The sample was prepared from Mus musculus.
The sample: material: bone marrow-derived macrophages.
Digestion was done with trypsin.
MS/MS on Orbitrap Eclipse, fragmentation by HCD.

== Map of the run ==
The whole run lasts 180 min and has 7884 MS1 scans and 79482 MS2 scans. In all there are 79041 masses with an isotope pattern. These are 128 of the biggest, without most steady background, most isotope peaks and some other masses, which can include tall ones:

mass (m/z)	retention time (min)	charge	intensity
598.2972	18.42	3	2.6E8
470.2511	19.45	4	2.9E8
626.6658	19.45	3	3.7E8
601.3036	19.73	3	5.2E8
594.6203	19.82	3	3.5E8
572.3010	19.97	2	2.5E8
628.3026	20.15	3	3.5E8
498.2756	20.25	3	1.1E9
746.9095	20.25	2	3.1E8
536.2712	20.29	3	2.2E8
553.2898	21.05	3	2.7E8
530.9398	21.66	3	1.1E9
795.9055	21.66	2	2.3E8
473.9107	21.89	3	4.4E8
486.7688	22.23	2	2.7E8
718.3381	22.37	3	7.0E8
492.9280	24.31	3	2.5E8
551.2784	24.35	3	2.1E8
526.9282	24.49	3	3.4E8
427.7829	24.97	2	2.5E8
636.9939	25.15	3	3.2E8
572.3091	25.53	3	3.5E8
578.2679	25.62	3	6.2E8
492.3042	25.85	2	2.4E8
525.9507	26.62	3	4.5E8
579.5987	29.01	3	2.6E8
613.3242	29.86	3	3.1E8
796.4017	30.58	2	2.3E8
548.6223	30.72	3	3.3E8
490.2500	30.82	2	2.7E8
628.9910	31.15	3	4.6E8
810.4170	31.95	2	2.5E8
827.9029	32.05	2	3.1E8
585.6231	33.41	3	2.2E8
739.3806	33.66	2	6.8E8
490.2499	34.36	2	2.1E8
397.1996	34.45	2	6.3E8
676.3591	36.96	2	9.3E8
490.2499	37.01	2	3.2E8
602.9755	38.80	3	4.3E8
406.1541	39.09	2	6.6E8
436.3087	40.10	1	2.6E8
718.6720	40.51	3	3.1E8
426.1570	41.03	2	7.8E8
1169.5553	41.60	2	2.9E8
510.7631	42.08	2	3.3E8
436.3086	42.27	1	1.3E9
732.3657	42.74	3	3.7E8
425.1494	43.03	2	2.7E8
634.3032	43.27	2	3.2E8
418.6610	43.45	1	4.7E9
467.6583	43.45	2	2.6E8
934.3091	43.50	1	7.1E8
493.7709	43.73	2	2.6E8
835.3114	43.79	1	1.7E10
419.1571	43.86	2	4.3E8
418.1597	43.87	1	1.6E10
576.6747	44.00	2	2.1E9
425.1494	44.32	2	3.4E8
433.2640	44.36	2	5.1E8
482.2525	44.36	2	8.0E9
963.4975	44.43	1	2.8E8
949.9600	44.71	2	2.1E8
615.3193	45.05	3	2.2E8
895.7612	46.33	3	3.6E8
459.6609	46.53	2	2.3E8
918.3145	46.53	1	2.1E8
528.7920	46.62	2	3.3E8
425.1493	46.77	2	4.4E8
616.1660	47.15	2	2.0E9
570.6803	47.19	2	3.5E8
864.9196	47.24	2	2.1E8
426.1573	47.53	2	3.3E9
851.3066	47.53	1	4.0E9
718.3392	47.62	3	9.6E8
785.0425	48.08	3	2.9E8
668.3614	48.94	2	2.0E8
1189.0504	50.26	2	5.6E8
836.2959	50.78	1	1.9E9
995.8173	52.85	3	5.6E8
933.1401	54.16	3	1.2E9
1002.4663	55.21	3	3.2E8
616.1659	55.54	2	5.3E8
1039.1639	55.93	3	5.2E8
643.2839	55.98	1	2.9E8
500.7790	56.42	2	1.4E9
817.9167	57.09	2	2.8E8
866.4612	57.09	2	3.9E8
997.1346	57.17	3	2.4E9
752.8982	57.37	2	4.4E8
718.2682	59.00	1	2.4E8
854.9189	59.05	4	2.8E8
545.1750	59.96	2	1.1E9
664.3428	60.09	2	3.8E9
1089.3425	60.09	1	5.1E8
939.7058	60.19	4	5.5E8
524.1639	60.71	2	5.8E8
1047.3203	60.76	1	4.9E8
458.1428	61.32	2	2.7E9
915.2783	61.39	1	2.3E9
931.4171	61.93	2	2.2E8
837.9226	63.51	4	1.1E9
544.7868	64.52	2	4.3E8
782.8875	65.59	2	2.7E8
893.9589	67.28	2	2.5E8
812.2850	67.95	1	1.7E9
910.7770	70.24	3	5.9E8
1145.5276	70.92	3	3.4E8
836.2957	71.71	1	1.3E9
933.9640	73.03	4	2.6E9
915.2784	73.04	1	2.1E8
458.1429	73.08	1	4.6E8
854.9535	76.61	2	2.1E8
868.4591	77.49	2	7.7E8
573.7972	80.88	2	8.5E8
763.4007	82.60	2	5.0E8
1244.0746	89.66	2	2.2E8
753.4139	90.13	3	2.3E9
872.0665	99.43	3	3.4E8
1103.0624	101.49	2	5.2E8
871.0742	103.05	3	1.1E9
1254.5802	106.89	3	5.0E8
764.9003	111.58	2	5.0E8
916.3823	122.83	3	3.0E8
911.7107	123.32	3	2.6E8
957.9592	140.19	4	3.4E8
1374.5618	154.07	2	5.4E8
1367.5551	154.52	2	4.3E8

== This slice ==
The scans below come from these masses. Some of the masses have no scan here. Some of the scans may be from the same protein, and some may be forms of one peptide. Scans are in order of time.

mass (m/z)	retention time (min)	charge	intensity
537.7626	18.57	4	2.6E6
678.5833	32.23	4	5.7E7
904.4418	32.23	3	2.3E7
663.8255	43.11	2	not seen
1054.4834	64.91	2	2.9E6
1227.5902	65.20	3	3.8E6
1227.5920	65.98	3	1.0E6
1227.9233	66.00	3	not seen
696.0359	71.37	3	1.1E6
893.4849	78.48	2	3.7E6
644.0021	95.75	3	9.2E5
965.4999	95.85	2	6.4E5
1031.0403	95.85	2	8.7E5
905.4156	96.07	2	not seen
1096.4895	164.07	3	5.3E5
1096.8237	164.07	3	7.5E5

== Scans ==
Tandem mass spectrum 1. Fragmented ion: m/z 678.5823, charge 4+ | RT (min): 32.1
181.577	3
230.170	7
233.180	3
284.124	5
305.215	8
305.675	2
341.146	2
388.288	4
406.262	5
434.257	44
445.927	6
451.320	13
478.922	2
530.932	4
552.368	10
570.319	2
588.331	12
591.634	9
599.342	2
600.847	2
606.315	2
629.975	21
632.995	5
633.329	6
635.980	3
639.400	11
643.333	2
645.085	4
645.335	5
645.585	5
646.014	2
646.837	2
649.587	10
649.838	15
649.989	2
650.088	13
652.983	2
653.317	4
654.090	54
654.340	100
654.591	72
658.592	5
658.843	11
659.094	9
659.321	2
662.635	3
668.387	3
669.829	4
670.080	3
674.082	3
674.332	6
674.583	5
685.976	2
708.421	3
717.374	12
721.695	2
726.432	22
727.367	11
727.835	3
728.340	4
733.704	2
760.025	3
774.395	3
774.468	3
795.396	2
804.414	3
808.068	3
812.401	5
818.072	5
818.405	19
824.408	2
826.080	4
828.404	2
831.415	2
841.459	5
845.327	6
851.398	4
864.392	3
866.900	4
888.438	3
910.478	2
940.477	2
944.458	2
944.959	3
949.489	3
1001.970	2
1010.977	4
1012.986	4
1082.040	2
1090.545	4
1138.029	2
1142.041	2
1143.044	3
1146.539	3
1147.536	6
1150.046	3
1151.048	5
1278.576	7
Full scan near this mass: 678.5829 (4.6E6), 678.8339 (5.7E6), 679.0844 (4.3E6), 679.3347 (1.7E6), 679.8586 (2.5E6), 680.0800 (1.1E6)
Best hit: (+304.21)-EPGEGGGTSSDRRLS(+79.97)DSSTK(+304.21) (90%) or (+304.21)-EPGEGGGTSS(+79.97)DRRLSDSSTK(+304.21) (5%)
From: Rab11 family-interacting protein 1 (Rab11fip1, E9Q8L9)
Annotation under the best match:
- int. PGE, 284.124
- cleaved tag, 305.215
- int. PGEG, 341.146
- a1, 406.262
- b1, 434.257
- y1, 451.320
- b13^3, 530.932
- y2, 552.368
- b3-18, 570.319
- b3, 588.331
- y3, 639.400
- precursor-98^4, 654.090
- precursor-98^4 M+1, 654.340
- precursor-98^4 M+2, 654.591
- b16^3, 662.635
- y9-98^2, 668.387
- precursor-18^4, 674.082
- precursor-17^4, 674.332
- precursor-17^4 M+1, 674.583
- y4-18, 708.421
- b4, 717.374
- y4, 726.432
- y19^3, 760.025
- b5, 774.395
- y11^2, 818.405
- b6, 831.415
- y5, 841.459
- b7, 888.438
- y6-98, 910.478
- b16-98^2, 944.458
- b16-98^2 M+1, 944.959
- y19-98^2, 1090.545
- b11, 1278.576

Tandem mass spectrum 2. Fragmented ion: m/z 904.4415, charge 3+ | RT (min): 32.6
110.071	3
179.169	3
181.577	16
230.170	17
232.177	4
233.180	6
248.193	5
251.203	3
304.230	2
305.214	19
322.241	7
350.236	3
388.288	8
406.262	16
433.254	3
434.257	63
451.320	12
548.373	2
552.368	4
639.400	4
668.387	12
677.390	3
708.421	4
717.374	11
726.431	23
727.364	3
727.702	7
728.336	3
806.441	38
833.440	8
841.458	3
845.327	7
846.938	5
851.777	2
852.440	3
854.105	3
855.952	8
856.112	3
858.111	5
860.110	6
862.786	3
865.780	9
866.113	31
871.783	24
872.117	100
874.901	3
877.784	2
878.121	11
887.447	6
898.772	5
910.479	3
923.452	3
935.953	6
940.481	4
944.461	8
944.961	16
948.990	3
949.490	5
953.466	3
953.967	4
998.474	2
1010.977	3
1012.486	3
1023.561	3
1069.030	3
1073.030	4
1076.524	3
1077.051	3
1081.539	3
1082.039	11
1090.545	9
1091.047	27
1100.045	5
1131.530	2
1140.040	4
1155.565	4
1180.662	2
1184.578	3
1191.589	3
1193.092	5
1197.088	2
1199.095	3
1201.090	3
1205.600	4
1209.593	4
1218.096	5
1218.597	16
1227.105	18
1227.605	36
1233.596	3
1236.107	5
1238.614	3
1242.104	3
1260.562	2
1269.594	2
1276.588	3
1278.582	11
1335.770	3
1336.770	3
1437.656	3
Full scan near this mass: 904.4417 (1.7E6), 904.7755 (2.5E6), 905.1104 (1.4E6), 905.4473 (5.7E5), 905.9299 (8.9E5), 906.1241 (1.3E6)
The same neutral mass as scan 1, at another charge. The peaks in common include that scan's b1, b4, b11, y1, y2, y3, y4 and y5.
Best hit: (+304.21)-EPGEGGGTSSDRRLS(+79.97)DSSTK(+304.21) (95%)
From: Rab11 family-interacting protein 1 (Rab11fip1, E9Q8L9)
Annotation:
- cleaved tag, 305.214
- a1, 406.262
- b1, 434.257
- y1, 451.320
- y2, 552.368
- y3, 639.400
- y9-98^2, 668.387
- y4-18, 708.421
- b4, 717.374
- y4, 726.431
- y5, 841.458
- b14^2, 852.440
- precursor-98^3, 871.783
- precursor-17^3, 898.772
- y6-98, 910.479
- b16-98^2, 944.461
- b16-98^2 M+1, 944.961
- y16-98^2, 948.990
- y16-98^2 M+1, 949.490
- y7-98, 1023.561
- b9, 1076.524
- y19-98^2, 1090.545
- b11-18, 1260.562
- b11, 1278.582
- y9-98, 1335.770
- y9-98 M+1, 1336.770

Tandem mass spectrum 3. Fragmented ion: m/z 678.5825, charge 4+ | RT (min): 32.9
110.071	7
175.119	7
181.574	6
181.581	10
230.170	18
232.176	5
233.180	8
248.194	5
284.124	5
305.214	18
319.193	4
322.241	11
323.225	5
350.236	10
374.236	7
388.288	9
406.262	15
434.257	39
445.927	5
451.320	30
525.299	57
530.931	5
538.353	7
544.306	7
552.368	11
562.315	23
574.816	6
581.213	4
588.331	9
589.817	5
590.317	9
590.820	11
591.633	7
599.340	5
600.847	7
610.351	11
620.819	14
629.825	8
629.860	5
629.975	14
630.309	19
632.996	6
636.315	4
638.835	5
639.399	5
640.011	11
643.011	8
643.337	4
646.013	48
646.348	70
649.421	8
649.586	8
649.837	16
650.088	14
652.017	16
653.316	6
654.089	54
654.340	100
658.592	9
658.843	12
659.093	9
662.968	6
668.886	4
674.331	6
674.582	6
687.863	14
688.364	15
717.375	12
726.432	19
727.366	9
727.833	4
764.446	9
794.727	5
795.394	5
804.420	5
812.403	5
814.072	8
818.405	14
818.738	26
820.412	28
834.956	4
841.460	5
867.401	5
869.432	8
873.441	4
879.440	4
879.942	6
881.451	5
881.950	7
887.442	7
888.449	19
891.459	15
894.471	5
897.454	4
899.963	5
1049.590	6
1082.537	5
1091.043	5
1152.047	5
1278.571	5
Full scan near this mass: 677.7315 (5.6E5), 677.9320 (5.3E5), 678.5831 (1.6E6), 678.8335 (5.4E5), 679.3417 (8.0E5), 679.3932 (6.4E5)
Best hit: (+304.21)-EPGEGGGTSSDRRLS(+79.97)DSSTK(+304.21) (45%) or (+304.21)-EPGEGGGTSS(+79.97)DRRLSDSSTK(+304.21) (40%) or (+304.21)-EPGEGGGTS(+79.97)SDRRLSDSSTK(+304.21) (10%)
From: Rab11 family-interacting protein 1 (Rab11fip1, E9Q8L9)
Annotation under the best match:
- int. PGE, 284.124
- cleaved tag, 305.214
- a1, 406.262
- b1, 434.257
- y1, 451.320
- b13^3, 530.931
- y2, 552.368
- b3, 588.331
- y3, 639.399
- precursor-98^4, 654.089
- precursor-98^4 M+1, 654.340
- precursor-17^4, 674.331
- precursor-17^4 M+1, 674.582
- b4, 717.375
- y4, 726.432
- y11^2, 818.405
- y5, 841.460
- b11, 1278.571

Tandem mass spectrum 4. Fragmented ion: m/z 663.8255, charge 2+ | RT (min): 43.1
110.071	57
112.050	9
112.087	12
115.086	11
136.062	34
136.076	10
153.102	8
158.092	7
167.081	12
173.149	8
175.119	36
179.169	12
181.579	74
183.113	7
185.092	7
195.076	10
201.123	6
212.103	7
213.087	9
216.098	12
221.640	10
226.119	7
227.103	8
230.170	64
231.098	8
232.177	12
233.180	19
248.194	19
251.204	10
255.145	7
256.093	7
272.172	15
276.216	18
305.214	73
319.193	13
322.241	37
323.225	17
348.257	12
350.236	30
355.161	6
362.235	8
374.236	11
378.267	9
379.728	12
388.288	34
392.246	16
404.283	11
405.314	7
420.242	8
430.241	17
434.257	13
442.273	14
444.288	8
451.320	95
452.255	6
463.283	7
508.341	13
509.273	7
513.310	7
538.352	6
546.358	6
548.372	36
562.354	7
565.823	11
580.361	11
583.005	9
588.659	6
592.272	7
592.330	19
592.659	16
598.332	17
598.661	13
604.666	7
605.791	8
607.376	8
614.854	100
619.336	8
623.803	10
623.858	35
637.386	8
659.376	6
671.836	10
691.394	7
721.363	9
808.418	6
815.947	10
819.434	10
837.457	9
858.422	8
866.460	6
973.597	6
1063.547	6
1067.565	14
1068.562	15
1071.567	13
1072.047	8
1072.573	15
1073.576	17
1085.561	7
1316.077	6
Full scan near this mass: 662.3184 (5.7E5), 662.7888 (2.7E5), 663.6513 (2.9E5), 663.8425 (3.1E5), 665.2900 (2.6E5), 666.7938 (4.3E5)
Best hit: (+304.21)-GTEEASGDTR (40%)
From: Rab11 family-interacting protein 1 (Rab11fip1, E9Q8L9), if the peptide is right
Annotation:
- imm(R-17), 112.087
- y1-17, 158.092
- y1, 175.119
- cleaved tag, 305.214
- b1, 362.235
- b2, 463.283
- b3, 592.330
- b4, 721.363

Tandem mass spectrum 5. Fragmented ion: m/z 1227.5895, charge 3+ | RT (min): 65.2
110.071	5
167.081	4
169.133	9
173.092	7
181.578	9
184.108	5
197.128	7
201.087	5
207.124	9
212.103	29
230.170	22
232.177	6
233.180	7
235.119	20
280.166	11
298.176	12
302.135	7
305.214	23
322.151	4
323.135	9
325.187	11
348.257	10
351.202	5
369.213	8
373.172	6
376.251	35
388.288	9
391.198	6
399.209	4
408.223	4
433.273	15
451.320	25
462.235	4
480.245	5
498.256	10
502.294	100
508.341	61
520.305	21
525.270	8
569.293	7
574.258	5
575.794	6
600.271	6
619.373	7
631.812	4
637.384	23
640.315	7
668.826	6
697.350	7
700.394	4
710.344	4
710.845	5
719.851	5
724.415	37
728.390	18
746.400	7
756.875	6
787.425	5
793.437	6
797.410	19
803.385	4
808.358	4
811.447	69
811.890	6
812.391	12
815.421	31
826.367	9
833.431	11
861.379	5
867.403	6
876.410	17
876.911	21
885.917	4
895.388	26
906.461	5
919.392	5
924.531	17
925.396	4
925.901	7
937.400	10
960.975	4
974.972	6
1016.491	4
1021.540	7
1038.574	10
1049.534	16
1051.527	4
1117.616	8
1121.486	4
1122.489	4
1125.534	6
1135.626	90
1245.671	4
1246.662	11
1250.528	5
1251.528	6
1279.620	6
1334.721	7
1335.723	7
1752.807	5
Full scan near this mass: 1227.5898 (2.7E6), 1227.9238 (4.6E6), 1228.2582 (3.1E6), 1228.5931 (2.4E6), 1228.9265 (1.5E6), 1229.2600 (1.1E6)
Best hit: (+304.21)-AGS(+79.97)PESPHTEGTGQEPVTAEAQPNISSEGK(+304.21) (98%)
From: Rab11 family-interacting protein 1 (Rab11fip1, E9Q8L9)
Annotation:
- imm(H), 110.071
- int. PV-28, 169.133
- int. TA, 173.092
- int. PN-28, 184.108
- int. PV, 197.128
- int. AE, 201.087
- int. PH-28, 207.124
- int. PN, 212.103
- int. PH, 235.119
- int. PVT-18, 280.166
- int. PVT, 298.176
- int. TAE, 302.135
- cleaved tag, 305.214
- int. SPH, 322.151
- int. PNI, 325.187
- a1, 348.257
- int. PVTA, 369.213
- int. TAEA, 373.172
- b1, 376.251
- b2, 433.273
- y1, 451.320
- int. PVTAE, 498.256
- b3-98, 502.294
- y2, 508.341
- b8-98^2, 525.270
- int. PVTAEA, 569.293
- b8^2, 574.258
- b9-98^2, 575.794
- b3, 600.271
- y3-18, 619.373
- y3, 637.384
- b10-98^2, 640.315
- b11-98^2, 668.826
- y4, 724.415
- b5-98, 728.390
- y5-18, 793.437
- b5-18, 808.358
- y5, 811.447
- b14-98^2, 811.890
- b6-98, 815.421
- b5, 826.367
- b15-98^2, 876.410
- b15-98^2 M+1, 876.911
- b6-18, 895.388
- y6, 924.531
- b15^2, 925.396
- b15^2 M+1, 925.901
- y7-17, 1021.540
- y7, 1038.574
- b8-98, 1049.534
- y8-18, 1117.616
- y8, 1135.626
- y9-18, 1245.671
- y9-17, 1246.662
- b10-98, 1279.620
- y10, 1334.721
- y10 M+1, 1335.723

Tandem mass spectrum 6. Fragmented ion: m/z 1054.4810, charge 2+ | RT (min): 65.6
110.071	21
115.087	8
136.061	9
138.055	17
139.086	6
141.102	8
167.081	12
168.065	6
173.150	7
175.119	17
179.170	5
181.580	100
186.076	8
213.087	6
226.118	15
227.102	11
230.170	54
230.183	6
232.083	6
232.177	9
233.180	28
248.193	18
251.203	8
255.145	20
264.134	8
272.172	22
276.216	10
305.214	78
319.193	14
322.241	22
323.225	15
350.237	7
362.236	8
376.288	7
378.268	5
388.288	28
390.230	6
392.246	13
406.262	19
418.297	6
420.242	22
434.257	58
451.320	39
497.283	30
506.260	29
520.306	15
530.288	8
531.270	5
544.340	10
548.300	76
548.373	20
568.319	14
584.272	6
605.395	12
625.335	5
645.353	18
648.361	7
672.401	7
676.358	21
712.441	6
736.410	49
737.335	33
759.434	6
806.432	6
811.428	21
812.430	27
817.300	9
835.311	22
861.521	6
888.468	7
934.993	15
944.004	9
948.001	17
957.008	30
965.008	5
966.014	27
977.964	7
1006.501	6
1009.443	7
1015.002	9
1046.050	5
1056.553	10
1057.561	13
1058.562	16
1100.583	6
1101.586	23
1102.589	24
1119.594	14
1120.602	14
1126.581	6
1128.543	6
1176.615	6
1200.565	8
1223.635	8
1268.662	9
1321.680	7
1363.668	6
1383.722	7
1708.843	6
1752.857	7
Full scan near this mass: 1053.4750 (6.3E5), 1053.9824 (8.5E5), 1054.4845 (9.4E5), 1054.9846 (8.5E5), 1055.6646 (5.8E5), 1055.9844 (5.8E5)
Best hit: (+304.21)-SQQPPEC(+57.02)GS(+79.97)QQPQPR (80%)
From: Isoform 2 of Low-density lipoprotein receptor class A domain-containing protein 3 (Ldlrad3, A2AR95-2), if the peptide is right
Annotation:
- y1, 175.119
- y2-17, 255.145
- y2, 272.172
- cleaved tag, 305.214
- b1, 392.246
- y4, 497.283
- b2, 520.306
- y5, 625.335
- b3, 648.361

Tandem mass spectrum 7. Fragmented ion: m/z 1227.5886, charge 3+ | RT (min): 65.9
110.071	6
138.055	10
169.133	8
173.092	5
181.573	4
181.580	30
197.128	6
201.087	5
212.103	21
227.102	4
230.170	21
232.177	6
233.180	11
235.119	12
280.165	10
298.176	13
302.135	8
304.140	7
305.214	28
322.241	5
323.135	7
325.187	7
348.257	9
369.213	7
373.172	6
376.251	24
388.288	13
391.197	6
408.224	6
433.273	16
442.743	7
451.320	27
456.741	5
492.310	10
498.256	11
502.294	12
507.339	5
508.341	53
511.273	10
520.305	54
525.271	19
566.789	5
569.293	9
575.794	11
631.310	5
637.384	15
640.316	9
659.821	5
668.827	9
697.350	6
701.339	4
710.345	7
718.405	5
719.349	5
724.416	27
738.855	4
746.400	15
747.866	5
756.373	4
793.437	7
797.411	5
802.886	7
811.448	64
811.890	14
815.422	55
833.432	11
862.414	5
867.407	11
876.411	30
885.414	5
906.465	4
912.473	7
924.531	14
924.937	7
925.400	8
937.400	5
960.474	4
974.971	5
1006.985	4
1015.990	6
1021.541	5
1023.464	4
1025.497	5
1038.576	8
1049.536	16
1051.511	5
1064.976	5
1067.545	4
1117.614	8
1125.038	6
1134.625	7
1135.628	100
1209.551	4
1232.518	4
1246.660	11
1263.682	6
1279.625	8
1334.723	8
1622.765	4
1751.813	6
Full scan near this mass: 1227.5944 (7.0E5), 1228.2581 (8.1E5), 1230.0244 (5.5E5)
Same precursor as scan 5. A modification may sit on another residue here, which would move the fragments between the two sites. Shared peaks include scan 5's y2, y3, y4, y5, y6, y7, y8 and y10.
Best hit: (+304.21)-AGSPES(+79.97)PHTEGTGQEPVTAEAQPNISSEGK(+304.21) (90%) or (+304.21)-AGSPESPHT(+79.97)EGTGQEPVTAEAQPNISSEGK(+304.21) (5%)
From: Rab11 family-interacting protein 1 (Rab11fip1, E9Q8L9)
Annotation under the best match:
- imm(H), 110.071
- int. PV-28, 169.133
- int. TA, 173.092
- int. PV, 197.128
- int. AE, 201.087
- int. PN, 212.103
- int. PE, 227.102
- int. PH, 235.119
- int. PVT-18, 280.165
- int. PVT, 298.176
- int. TAE, 302.135
- cleaved tag, 305.214
- int. PNI, 325.187
- a1, 348.257
- int. PVTA, 369.213
- int. TAEA, 373.172
- b1, 376.251
- b2, 433.273
- y1, 451.320
- a3, 492.310
- int. PVTAE, 498.256
- b3-18, 502.294
- y2, 508.341
- y7-17^2, 511.273
- b3, 520.305
- b8-98^2, 525.271
- int. PVTAEA, 569.293
- b9-98^2, 575.794
- y3, 637.384
- b10-98^2, 640.316
- b11-98^2, 668.827
- a5, 718.405
- b12-98^2, 719.349
- y4, 724.416
- b5, 746.400
- b13-98^2, 747.866
- y5-18, 793.437
- y5, 811.448
- b14-98^2, 811.890
- b6-98, 815.422
- b15-98^2, 876.411
- b7-98, 912.473
- y6, 924.531
- b16-98^2, 924.937
- b15^2, 925.400
- y7-17, 1021.541
- b17^2, 1023.464
- y7, 1038.576
- b8-98, 1049.536
- b18-18^2, 1064.976
- y8-18, 1117.614
- b20-98^2, 1125.038
- y8, 1135.628
- b21^2, 1209.551
- y9-17, 1246.660
- y9, 1263.682
- b10-98, 1279.625
- y10, 1334.723
- b14-98, 1622.765
- b15-98, 1751.813

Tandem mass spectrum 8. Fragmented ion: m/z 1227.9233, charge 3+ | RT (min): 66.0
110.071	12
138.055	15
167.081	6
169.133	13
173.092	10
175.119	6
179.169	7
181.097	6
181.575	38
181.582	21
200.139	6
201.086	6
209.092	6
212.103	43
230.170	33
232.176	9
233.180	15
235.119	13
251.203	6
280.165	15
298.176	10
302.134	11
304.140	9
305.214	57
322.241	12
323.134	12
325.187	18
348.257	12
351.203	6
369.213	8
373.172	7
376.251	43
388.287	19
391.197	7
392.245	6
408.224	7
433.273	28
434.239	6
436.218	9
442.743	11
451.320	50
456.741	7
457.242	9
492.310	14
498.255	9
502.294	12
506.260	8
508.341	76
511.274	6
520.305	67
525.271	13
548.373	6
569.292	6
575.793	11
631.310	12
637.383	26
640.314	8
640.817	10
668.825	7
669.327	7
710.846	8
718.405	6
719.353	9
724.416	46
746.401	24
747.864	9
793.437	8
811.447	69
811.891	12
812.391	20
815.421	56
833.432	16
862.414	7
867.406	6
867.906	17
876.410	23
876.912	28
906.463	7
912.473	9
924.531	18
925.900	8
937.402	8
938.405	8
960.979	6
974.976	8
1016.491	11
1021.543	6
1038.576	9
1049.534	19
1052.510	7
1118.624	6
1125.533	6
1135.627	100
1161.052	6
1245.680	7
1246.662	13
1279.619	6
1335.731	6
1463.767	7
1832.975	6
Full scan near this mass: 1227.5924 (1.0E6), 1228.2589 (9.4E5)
Best hit: (+304.21)-AGSPES(+79.97)PHTEGTGQEPVTAEAQPNISSEGK(+304.21) isolated at M+1 (98%)
From: Rab11 family-interacting protein 1 (Rab11fip1, E9Q8L9)
Annotation:
- imm(H), 110.071
- int. TA, 173.092
- int. AE, 201.086
- int. PN, 212.103
- int. PH, 235.119
- int. PVT-18, 280.165
- int. PVT, 298.176
- int. TAE, 302.134
- cleaved tag, 305.214
- int. PNI, 325.187
- a1, 348.257
- int. PVTA, 369.213
- int. TAEA, 373.172
- b1, 376.251
- b2, 433.273
- y1, 451.320
- a3, 492.310
- int. PVTAE, 498.255
- b3-18, 502.294
- y2, 508.341
- y7-17^2, 511.274
- b3, 520.305
- b8-98^2, 525.271
- int. PVTAEA, 569.292
- b9-98^2, 575.793
- y3, 637.383
- b10-98^2, 640.314
- b10-98^2 M+1, 640.817
- b11-98^2, 668.825
- b11-98^2 M+1, 669.327
- a5, 718.405
- b12-98^2, 719.353
- y4, 724.416
- b5, 746.401
- b13-98^2, 747.864
- y5-18, 793.437
- y5, 811.447
- b14-98^2, 811.891
- b14-98^2 M+1, 812.391
- b6-98, 815.421
- b15-98^2, 876.410
- b15-98^2 M+1, 876.912
- b7-98, 912.473
- y6, 924.531
- y7-17, 1021.543
- y7, 1038.576
- b8-98, 1049.534
- y8, 1135.627
- y9-18, 1245.680
- y9-17, 1246.662
- b10-98, 1279.619
- y11, 1463.767

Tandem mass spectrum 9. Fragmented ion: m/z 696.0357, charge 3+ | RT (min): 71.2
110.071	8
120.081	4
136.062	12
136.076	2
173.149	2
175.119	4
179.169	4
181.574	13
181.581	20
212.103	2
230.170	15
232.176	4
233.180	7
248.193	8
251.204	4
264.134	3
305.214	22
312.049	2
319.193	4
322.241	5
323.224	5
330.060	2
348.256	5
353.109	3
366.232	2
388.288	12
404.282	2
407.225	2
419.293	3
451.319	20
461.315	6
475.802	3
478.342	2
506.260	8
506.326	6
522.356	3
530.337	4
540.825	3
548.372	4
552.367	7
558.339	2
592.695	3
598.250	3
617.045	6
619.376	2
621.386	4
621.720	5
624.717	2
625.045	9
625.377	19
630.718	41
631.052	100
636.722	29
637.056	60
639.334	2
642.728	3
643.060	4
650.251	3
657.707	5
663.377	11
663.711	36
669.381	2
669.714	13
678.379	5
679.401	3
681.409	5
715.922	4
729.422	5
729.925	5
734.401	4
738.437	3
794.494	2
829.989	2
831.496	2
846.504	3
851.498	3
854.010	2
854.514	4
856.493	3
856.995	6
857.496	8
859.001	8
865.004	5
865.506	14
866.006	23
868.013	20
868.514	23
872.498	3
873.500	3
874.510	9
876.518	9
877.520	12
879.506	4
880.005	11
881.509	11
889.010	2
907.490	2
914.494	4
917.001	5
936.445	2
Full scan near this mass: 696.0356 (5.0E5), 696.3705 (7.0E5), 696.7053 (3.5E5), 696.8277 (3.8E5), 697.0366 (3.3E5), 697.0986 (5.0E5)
Best hit: (+304.21)-RS(+79.97)LS(+79.97)VERLETK(+304.21) (90%)
From: Tyrosine-protein phosphatase non-receptor type 3 (Ptpn3, A2ALK8)
Annotation:
- cleaved tag, 305.214
- y1, 451.319
- b1, 461.315
- y5^2, 475.802
- b2-98, 530.337
- y2, 552.367
- precursor-98^3, 663.377
- y3, 681.409
- y4, 794.494

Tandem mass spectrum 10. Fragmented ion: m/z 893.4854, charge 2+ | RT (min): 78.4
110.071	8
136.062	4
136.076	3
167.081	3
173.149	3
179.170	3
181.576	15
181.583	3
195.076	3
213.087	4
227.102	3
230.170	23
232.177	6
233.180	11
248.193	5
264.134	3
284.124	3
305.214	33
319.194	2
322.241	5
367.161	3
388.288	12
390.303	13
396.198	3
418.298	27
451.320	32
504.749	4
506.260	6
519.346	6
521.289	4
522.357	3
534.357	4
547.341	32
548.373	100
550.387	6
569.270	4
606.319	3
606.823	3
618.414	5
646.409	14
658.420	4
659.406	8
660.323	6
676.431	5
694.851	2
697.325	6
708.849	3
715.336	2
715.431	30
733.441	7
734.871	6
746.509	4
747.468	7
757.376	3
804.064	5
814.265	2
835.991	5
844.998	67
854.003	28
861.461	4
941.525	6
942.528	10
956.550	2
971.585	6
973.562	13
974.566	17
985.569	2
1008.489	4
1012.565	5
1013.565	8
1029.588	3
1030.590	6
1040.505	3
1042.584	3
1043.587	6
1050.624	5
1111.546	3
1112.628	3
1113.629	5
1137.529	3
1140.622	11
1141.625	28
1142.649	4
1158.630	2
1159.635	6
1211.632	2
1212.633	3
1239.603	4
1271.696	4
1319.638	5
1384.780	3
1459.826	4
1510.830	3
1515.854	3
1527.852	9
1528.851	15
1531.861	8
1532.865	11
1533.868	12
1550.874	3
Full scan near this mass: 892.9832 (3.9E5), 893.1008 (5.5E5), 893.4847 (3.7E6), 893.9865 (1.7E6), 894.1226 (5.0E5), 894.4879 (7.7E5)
Best hit: (+304.21)-LEVS(+79.97)PEAQPK(+304.21) (99%)
From: Rab11 family-interacting protein 1 (Rab11fip1, E9Q8L9)
Annotation:
- cleaved tag, 305.214
- a1, 390.303
- b1, 418.298
- y1, 451.320
- a2, 519.346
- b2, 547.341
- y2, 548.373
- a3, 618.414
- b3, 646.409
- y3-18, 658.420
- y3-17, 659.406
- y3, 676.431
- b4-98, 715.431
- y4, 747.468
- b6-98, 941.525
- y6, 973.562
- b7-98, 1012.565
- y7-98, 1042.584
- b8-98, 1140.622

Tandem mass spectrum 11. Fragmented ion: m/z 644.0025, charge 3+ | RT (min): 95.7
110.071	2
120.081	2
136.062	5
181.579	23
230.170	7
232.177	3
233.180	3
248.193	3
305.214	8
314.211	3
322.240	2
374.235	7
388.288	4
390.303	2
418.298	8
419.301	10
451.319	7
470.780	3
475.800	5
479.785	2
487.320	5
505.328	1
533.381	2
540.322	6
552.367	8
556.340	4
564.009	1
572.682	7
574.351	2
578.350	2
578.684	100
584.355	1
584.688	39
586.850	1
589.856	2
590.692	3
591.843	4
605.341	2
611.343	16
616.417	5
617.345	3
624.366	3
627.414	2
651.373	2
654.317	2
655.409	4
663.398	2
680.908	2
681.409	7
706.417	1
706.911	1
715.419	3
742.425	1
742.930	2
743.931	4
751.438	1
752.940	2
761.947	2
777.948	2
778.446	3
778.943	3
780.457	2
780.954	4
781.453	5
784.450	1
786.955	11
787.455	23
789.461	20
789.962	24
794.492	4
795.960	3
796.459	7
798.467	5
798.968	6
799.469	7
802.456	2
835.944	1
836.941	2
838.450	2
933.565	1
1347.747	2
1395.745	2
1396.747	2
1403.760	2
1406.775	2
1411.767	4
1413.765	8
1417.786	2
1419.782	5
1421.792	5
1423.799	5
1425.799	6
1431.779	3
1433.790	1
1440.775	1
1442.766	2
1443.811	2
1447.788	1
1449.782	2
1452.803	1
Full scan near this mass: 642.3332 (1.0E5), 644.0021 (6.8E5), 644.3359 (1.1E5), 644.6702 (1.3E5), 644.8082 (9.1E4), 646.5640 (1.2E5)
Against scan 9, this peptide measures about 156.10 Da lighter. Recurring here: scan 9's y1, y2, y3, y4 and y5^2.
Best hit: (+304.21)-S(+79.97)LS(+79.97)VERLETK(+304.21) (90%)
From: Tyrosine-protein phosphatase non-receptor type 3 (Ptpn3, A2ALK8)
Annotation:
- cleaved tag, 305.214
- y1, 451.319
- y5^2, 475.800
- b2-98, 487.320
- y6^2, 540.322
- y2, 552.367
- y7^2, 589.856
- precursor-98^3, 611.343
- y8-98^2, 624.366
- b3-98, 654.317
- y3-18, 663.398
- y9-98^2, 680.908
- y3, 681.409
- y4, 794.492
- y5-17, 933.565
- y9-18, 1440.775

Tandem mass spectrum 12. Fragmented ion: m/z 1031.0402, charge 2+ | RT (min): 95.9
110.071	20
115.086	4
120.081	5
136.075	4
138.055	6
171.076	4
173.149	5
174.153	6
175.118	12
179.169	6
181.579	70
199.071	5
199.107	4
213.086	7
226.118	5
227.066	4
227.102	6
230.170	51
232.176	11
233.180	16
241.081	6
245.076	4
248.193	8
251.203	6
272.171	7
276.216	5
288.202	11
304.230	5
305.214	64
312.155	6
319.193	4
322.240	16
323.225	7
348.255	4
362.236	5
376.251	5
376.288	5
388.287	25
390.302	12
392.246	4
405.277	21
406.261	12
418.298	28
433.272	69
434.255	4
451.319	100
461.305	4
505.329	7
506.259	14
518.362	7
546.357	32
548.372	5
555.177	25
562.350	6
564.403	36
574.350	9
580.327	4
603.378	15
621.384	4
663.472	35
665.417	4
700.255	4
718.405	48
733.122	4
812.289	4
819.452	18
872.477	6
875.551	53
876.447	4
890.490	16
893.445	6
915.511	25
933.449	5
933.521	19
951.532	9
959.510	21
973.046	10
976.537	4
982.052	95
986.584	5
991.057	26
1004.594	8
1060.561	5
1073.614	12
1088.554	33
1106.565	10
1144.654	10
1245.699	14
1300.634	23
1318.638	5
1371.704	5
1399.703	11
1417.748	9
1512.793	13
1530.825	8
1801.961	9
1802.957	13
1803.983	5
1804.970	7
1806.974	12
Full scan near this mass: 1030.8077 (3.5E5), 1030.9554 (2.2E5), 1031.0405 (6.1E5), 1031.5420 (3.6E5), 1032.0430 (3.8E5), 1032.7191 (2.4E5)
Best hit: (+304.21)-QLGDTAS(+79.97)EPDVLK(+304.21) (99%)
From: MAX gene-associated protein (Mga, A2AWL7)
Annotation:
- int. EP-28, 199.107
- int. PD, 213.086
- int. EP, 227.102
- cleaved tag, 305.214
- int. PDV, 312.155
- a1, 405.277
- b1, 433.272
- y1, 451.319
- a2, 518.362
- b2, 546.357
- y2, 564.403
- b3, 603.378
- y3, 663.472
- b4, 718.405
- b5, 819.452
- b6-18, 872.477
- y5, 875.551
- b6, 890.490
- b7-98, 959.510
- precursor-98^2, 982.052
- y6-18, 986.584
- y6, 1004.594
- y7-98, 1073.614
- b8-98, 1088.554
- y8-98, 1144.654
- y9-98, 1245.699
- b10-98, 1300.634
- b11-98, 1399.703
- y11-98, 1417.748
- b12-98, 1512.793
- y12-98, 1530.825

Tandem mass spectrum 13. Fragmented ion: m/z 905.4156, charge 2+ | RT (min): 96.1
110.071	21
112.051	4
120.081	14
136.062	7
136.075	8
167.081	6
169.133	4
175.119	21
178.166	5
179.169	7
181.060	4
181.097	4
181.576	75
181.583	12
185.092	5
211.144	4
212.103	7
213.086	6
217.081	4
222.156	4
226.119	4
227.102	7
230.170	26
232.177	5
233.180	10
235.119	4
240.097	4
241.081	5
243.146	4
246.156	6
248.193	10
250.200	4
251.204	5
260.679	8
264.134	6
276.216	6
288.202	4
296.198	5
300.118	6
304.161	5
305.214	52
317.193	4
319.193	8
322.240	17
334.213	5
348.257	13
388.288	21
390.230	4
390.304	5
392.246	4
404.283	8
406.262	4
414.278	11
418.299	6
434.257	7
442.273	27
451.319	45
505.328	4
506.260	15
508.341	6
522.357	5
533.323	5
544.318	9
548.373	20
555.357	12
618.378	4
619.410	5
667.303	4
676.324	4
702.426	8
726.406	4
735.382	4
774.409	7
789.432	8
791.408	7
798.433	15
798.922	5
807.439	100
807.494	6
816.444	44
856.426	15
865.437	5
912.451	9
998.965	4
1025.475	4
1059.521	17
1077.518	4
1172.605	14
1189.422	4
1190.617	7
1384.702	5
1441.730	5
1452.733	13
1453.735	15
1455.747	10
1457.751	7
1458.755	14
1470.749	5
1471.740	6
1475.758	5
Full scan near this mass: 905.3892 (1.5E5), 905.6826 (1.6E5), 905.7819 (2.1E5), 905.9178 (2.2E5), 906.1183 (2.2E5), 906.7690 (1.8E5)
Best hit: (+304.21)-HLFS(+79.97)S(+79.97)TENLAAR (85%)
From: Rab11 family-interacting protein 1 (Rab11fip1, E9Q8L9)
Annotation:
- imm(H), 110.071
- imm(F), 120.081
- y1, 175.119
- y2, 246.156
- cleaved tag, 305.214
- y3, 317.193
- a1, 414.278
- b1, 442.273
- y5, 544.318
- b2, 555.357
- b3, 702.426
- y7, 774.409
- precursor-98^2, 856.426

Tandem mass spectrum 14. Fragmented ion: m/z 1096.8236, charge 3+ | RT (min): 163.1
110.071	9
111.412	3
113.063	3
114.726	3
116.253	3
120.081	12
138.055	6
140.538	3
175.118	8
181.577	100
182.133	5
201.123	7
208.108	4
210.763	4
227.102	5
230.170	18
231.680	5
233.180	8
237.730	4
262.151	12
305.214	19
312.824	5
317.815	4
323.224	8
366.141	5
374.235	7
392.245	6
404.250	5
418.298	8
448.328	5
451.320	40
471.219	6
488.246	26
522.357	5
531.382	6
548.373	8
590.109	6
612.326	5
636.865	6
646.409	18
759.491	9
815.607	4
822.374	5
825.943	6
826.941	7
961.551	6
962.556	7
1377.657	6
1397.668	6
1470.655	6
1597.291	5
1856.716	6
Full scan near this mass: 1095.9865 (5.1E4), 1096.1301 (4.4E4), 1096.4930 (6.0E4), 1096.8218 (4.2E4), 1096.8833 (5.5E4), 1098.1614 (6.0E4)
Best hit: (+304.21)-LLDLSDS(+79.97)TS(+79.97)VASFPSADETDGNLPESR isolated at M+1 (20%) or (+304.21)-LLDLSDS(+79.97)TSVAS(+79.97)FPSADETDGNLPESR isolated at M+1 (10%) or (+304.21)-LLDLSDS(+79.97)T(+79.97)SVASFPSADETDGNLPESR isolated at M+1 (10%) or (+304.21)-LLDLSDST(+79.97)S(+79.97)VASFPSADETDGNLPESR isolated at M+1 (5%)
From: Rho-associated protein kinase 1 (Rock1, P70335), if the peptide is right
Annotation under the best match:
- imm(F), 120.081
- y1, 175.118
- y2, 262.151
- cleaved tag, 305.214
- b1, 418.298
- y4-17, 471.219
- y4, 488.246
- b2, 531.382
- b3, 646.409
- b4, 759.491
- b6, 961.551
- b6 M+1, 962.556

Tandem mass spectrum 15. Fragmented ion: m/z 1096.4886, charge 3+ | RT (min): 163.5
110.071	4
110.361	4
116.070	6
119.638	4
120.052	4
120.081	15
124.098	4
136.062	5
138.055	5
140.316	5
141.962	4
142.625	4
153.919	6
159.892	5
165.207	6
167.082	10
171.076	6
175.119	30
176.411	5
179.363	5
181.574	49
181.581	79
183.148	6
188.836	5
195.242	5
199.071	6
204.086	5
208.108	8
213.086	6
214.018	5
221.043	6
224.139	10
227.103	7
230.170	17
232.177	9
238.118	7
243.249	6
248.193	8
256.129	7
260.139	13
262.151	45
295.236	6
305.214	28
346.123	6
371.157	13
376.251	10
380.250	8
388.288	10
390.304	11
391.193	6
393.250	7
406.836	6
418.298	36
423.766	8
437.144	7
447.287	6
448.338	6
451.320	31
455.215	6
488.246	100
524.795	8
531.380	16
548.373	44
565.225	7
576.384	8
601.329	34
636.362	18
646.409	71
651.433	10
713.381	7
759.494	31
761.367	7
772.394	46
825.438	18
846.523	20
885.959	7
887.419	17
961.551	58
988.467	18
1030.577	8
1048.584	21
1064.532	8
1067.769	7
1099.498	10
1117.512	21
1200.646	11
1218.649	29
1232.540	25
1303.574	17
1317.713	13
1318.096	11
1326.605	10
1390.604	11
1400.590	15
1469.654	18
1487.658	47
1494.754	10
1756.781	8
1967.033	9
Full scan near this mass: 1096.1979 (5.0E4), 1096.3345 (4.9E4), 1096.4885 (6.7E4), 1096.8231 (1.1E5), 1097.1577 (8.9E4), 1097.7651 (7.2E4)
Best hit: (+304.21)-LLDLSDSTS(+79.97)VAS(+79.97)FPSADETDGNLPESR (70%) or (+304.21)-LLDLSDST(+79.97)SVAS(+79.97)FPSADETDGNLPESR (25%)
From: Rho-associated protein kinase 1 (Rock1, P70335)
Annotation under the best match:
- imm(F), 120.081
- y1, 175.119
- int. PE, 227.103
- int. PSA-18, 238.118
- int. PSA, 256.129
- y2, 262.151
- cleaved tag, 305.214
- int. DET, 346.123
- int. PSAD, 371.157
- a1, 390.304
- y3, 391.193
- b1, 418.298
- y4, 488.246
- b2, 531.380
- y5, 601.329
- b3, 646.409
- b4, 759.494
- y7, 772.394
- b5, 846.523
- y8, 887.419
- b6, 961.551
- y9, 988.467
- b7-18, 1030.577
- b7, 1048.584
- y10-18, 1099.498
- y10, 1117.512
- b9-98, 1218.649
- y11, 1232.540
- y12, 1303.574
- b10-98, 1317.713
- y13, 1390.604
- y14-18, 1469.654
- y14, 1487.658

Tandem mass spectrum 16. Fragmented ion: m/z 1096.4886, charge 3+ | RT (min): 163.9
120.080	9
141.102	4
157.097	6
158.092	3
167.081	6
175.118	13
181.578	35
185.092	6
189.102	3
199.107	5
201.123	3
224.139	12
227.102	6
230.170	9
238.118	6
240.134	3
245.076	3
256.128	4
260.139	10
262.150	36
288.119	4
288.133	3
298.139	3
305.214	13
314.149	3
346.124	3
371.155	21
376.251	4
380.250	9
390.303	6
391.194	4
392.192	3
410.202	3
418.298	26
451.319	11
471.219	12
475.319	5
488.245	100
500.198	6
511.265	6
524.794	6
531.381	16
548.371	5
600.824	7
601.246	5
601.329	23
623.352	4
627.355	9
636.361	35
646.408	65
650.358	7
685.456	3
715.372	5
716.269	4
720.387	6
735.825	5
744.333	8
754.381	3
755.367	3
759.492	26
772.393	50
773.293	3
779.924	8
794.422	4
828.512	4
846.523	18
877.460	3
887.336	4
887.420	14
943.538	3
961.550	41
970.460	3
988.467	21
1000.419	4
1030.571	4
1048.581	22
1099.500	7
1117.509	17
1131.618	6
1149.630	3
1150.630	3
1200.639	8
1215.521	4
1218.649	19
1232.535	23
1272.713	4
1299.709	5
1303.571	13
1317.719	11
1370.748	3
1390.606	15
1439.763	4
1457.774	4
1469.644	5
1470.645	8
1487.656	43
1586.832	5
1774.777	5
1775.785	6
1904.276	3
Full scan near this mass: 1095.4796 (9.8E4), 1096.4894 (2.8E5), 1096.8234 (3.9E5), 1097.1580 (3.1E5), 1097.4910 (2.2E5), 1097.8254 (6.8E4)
Best hit: (+304.21)-LLDLSDSTS(+79.97)VAS(+79.97)FPSADETDGNLPESR (95%)
From: Rho-associated protein kinase 1 (Rock1, P70335)
Annotation:
- imm(F), 120.080
- int. PS-28, 157.097
- y1-17, 158.092
- int. PS-18, 167.081
- y1, 175.118
- int. PS, 185.092
- int. PE-28, 199.107
- int. LS, 201.123
- int. PE, 227.102
- int. PSA-18, 238.118
- int. DE, 245.076
- int. PSA, 256.128
- y2, 262.150
- cleaved tag, 305.214
- int. DET, 346.124
- int. PSAD, 371.155
- a1, 390.303
- y3, 391.194
- b1, 418.298
- y4-17, 471.219
- y4, 488.245
- int. PSADE, 500.198
- b2, 531.381
- int. PSADET, 601.246
- y5, 601.329
- b3, 646.408
- y6, 715.372
- y14-17^2, 735.825
- y14^2, 744.333
- y7-18, 754.381
- y7-17, 755.367
- b4, 759.492
- y7, 772.393
- b5-18, 828.512
- b5, 846.523
- y8, 887.420
- b6-18, 943.538
- b6, 961.550
- y9-18, 970.460
- y9, 988.467
- b7-18, 1030.571
- b7, 1048.581
- y10-18, 1099.500
- y10, 1117.509
- b8-18, 1131.618
- b8, 1149.630
- b8 M+1, 1150.630
- b9-98, 1218.649
- y11, 1232.535
- y12, 1303.571
- b10-98, 1317.719
- y13, 1390.606
- y14-18, 1469.644
- y14-18 M+1, 1470.645
- y14, 1487.656
- y17-98, 1774.777
- y17-98 M+1, 1775.785

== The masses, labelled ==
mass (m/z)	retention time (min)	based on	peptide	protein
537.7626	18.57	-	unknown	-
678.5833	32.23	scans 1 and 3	(+304.21)-EPGEGGGTSSDRRLS(+79.97)DSSTK(+304.21) (site uncertain)	Rab11fip1
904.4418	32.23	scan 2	(+304.21)-EPGEGGGTSSDRRLS(+79.97)DSSTK(+304.21)	Rab11fip1
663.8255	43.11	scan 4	(+304.21)-GTEEASGDTR (only a guess)	Rab11fip1, if the peptide is right
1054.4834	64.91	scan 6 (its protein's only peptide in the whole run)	(+304.21)-SQQPPEC(+57.02)GS(+79.97)QQPQPR (uncertain)	Ldlrad3, if the peptide is right (rests on one peptide)
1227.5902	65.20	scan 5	(+304.21)-AGS(+79.97)PESPHTEGTGQEPVTAEAQPNISSEGK(+304.21)	Rab11fip1
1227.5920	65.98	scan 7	(+304.21)-AGSPES(+79.97)PHTEGTGQEPVTAEAQPNISSEGK(+304.21) (site uncertain)	Rab11fip1
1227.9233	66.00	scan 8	(+304.21)-AGSPES(+79.97)PHTEGTGQEPVTAEAQPNISSEGK(+304.21) isolated at M+1	Rab11fip1
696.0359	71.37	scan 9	(+304.21)-RS(+79.97)LS(+79.97)VERLETK(+304.21)	Ptpn3
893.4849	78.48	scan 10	(+304.21)-LEVS(+79.97)PEAQPK(+304.21)	Rab11fip1
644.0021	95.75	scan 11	(+304.21)-S(+79.97)LS(+79.97)VERLETK(+304.21)	Ptpn3
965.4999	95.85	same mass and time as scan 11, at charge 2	(+304.21)-S(+79.97)LS(+79.97)VERLETK(+304.21)	Ptpn3
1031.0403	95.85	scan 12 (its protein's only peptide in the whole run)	(+304.21)-QLGDTAS(+79.97)EPDVLK(+304.21)	Mga (rests on one peptide)
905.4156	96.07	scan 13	(+304.21)-HLFS(+79.97)S(+79.97)TENLAAR	Rab11fip1
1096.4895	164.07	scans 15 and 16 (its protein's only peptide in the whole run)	(+304.21)-LLDLSDSTS(+79.97)VAS(+79.97)FPSADETDGNLPESR	Rock1 (rests on one peptide)
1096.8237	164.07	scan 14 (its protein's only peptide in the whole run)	(+304.21)-LLDLSDS(+79.97)TS(+79.97)VASFPSADETDGNLPESR isolated at M+1 (only a guess)	Rock1, if the peptide is right (rests on one peptide)

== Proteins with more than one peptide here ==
- Scans 1, 2, 3, 5, 7, 8, 10 and 13: 4 peptides of Rab11 family-interacting protein 1 (Rab11fip1, E9Q8L9). These scans cover residues 354-365, 369-388, 538-547 and 778-807 of its 1166 residues. Scan 4 may belong here too.
- Scans 9 and 11: 2 peptides of Tyrosine-protein phosphatase non-receptor type 3 (Ptpn3, A2ALK8). These scans cover residues 356-366 of its 913 residues.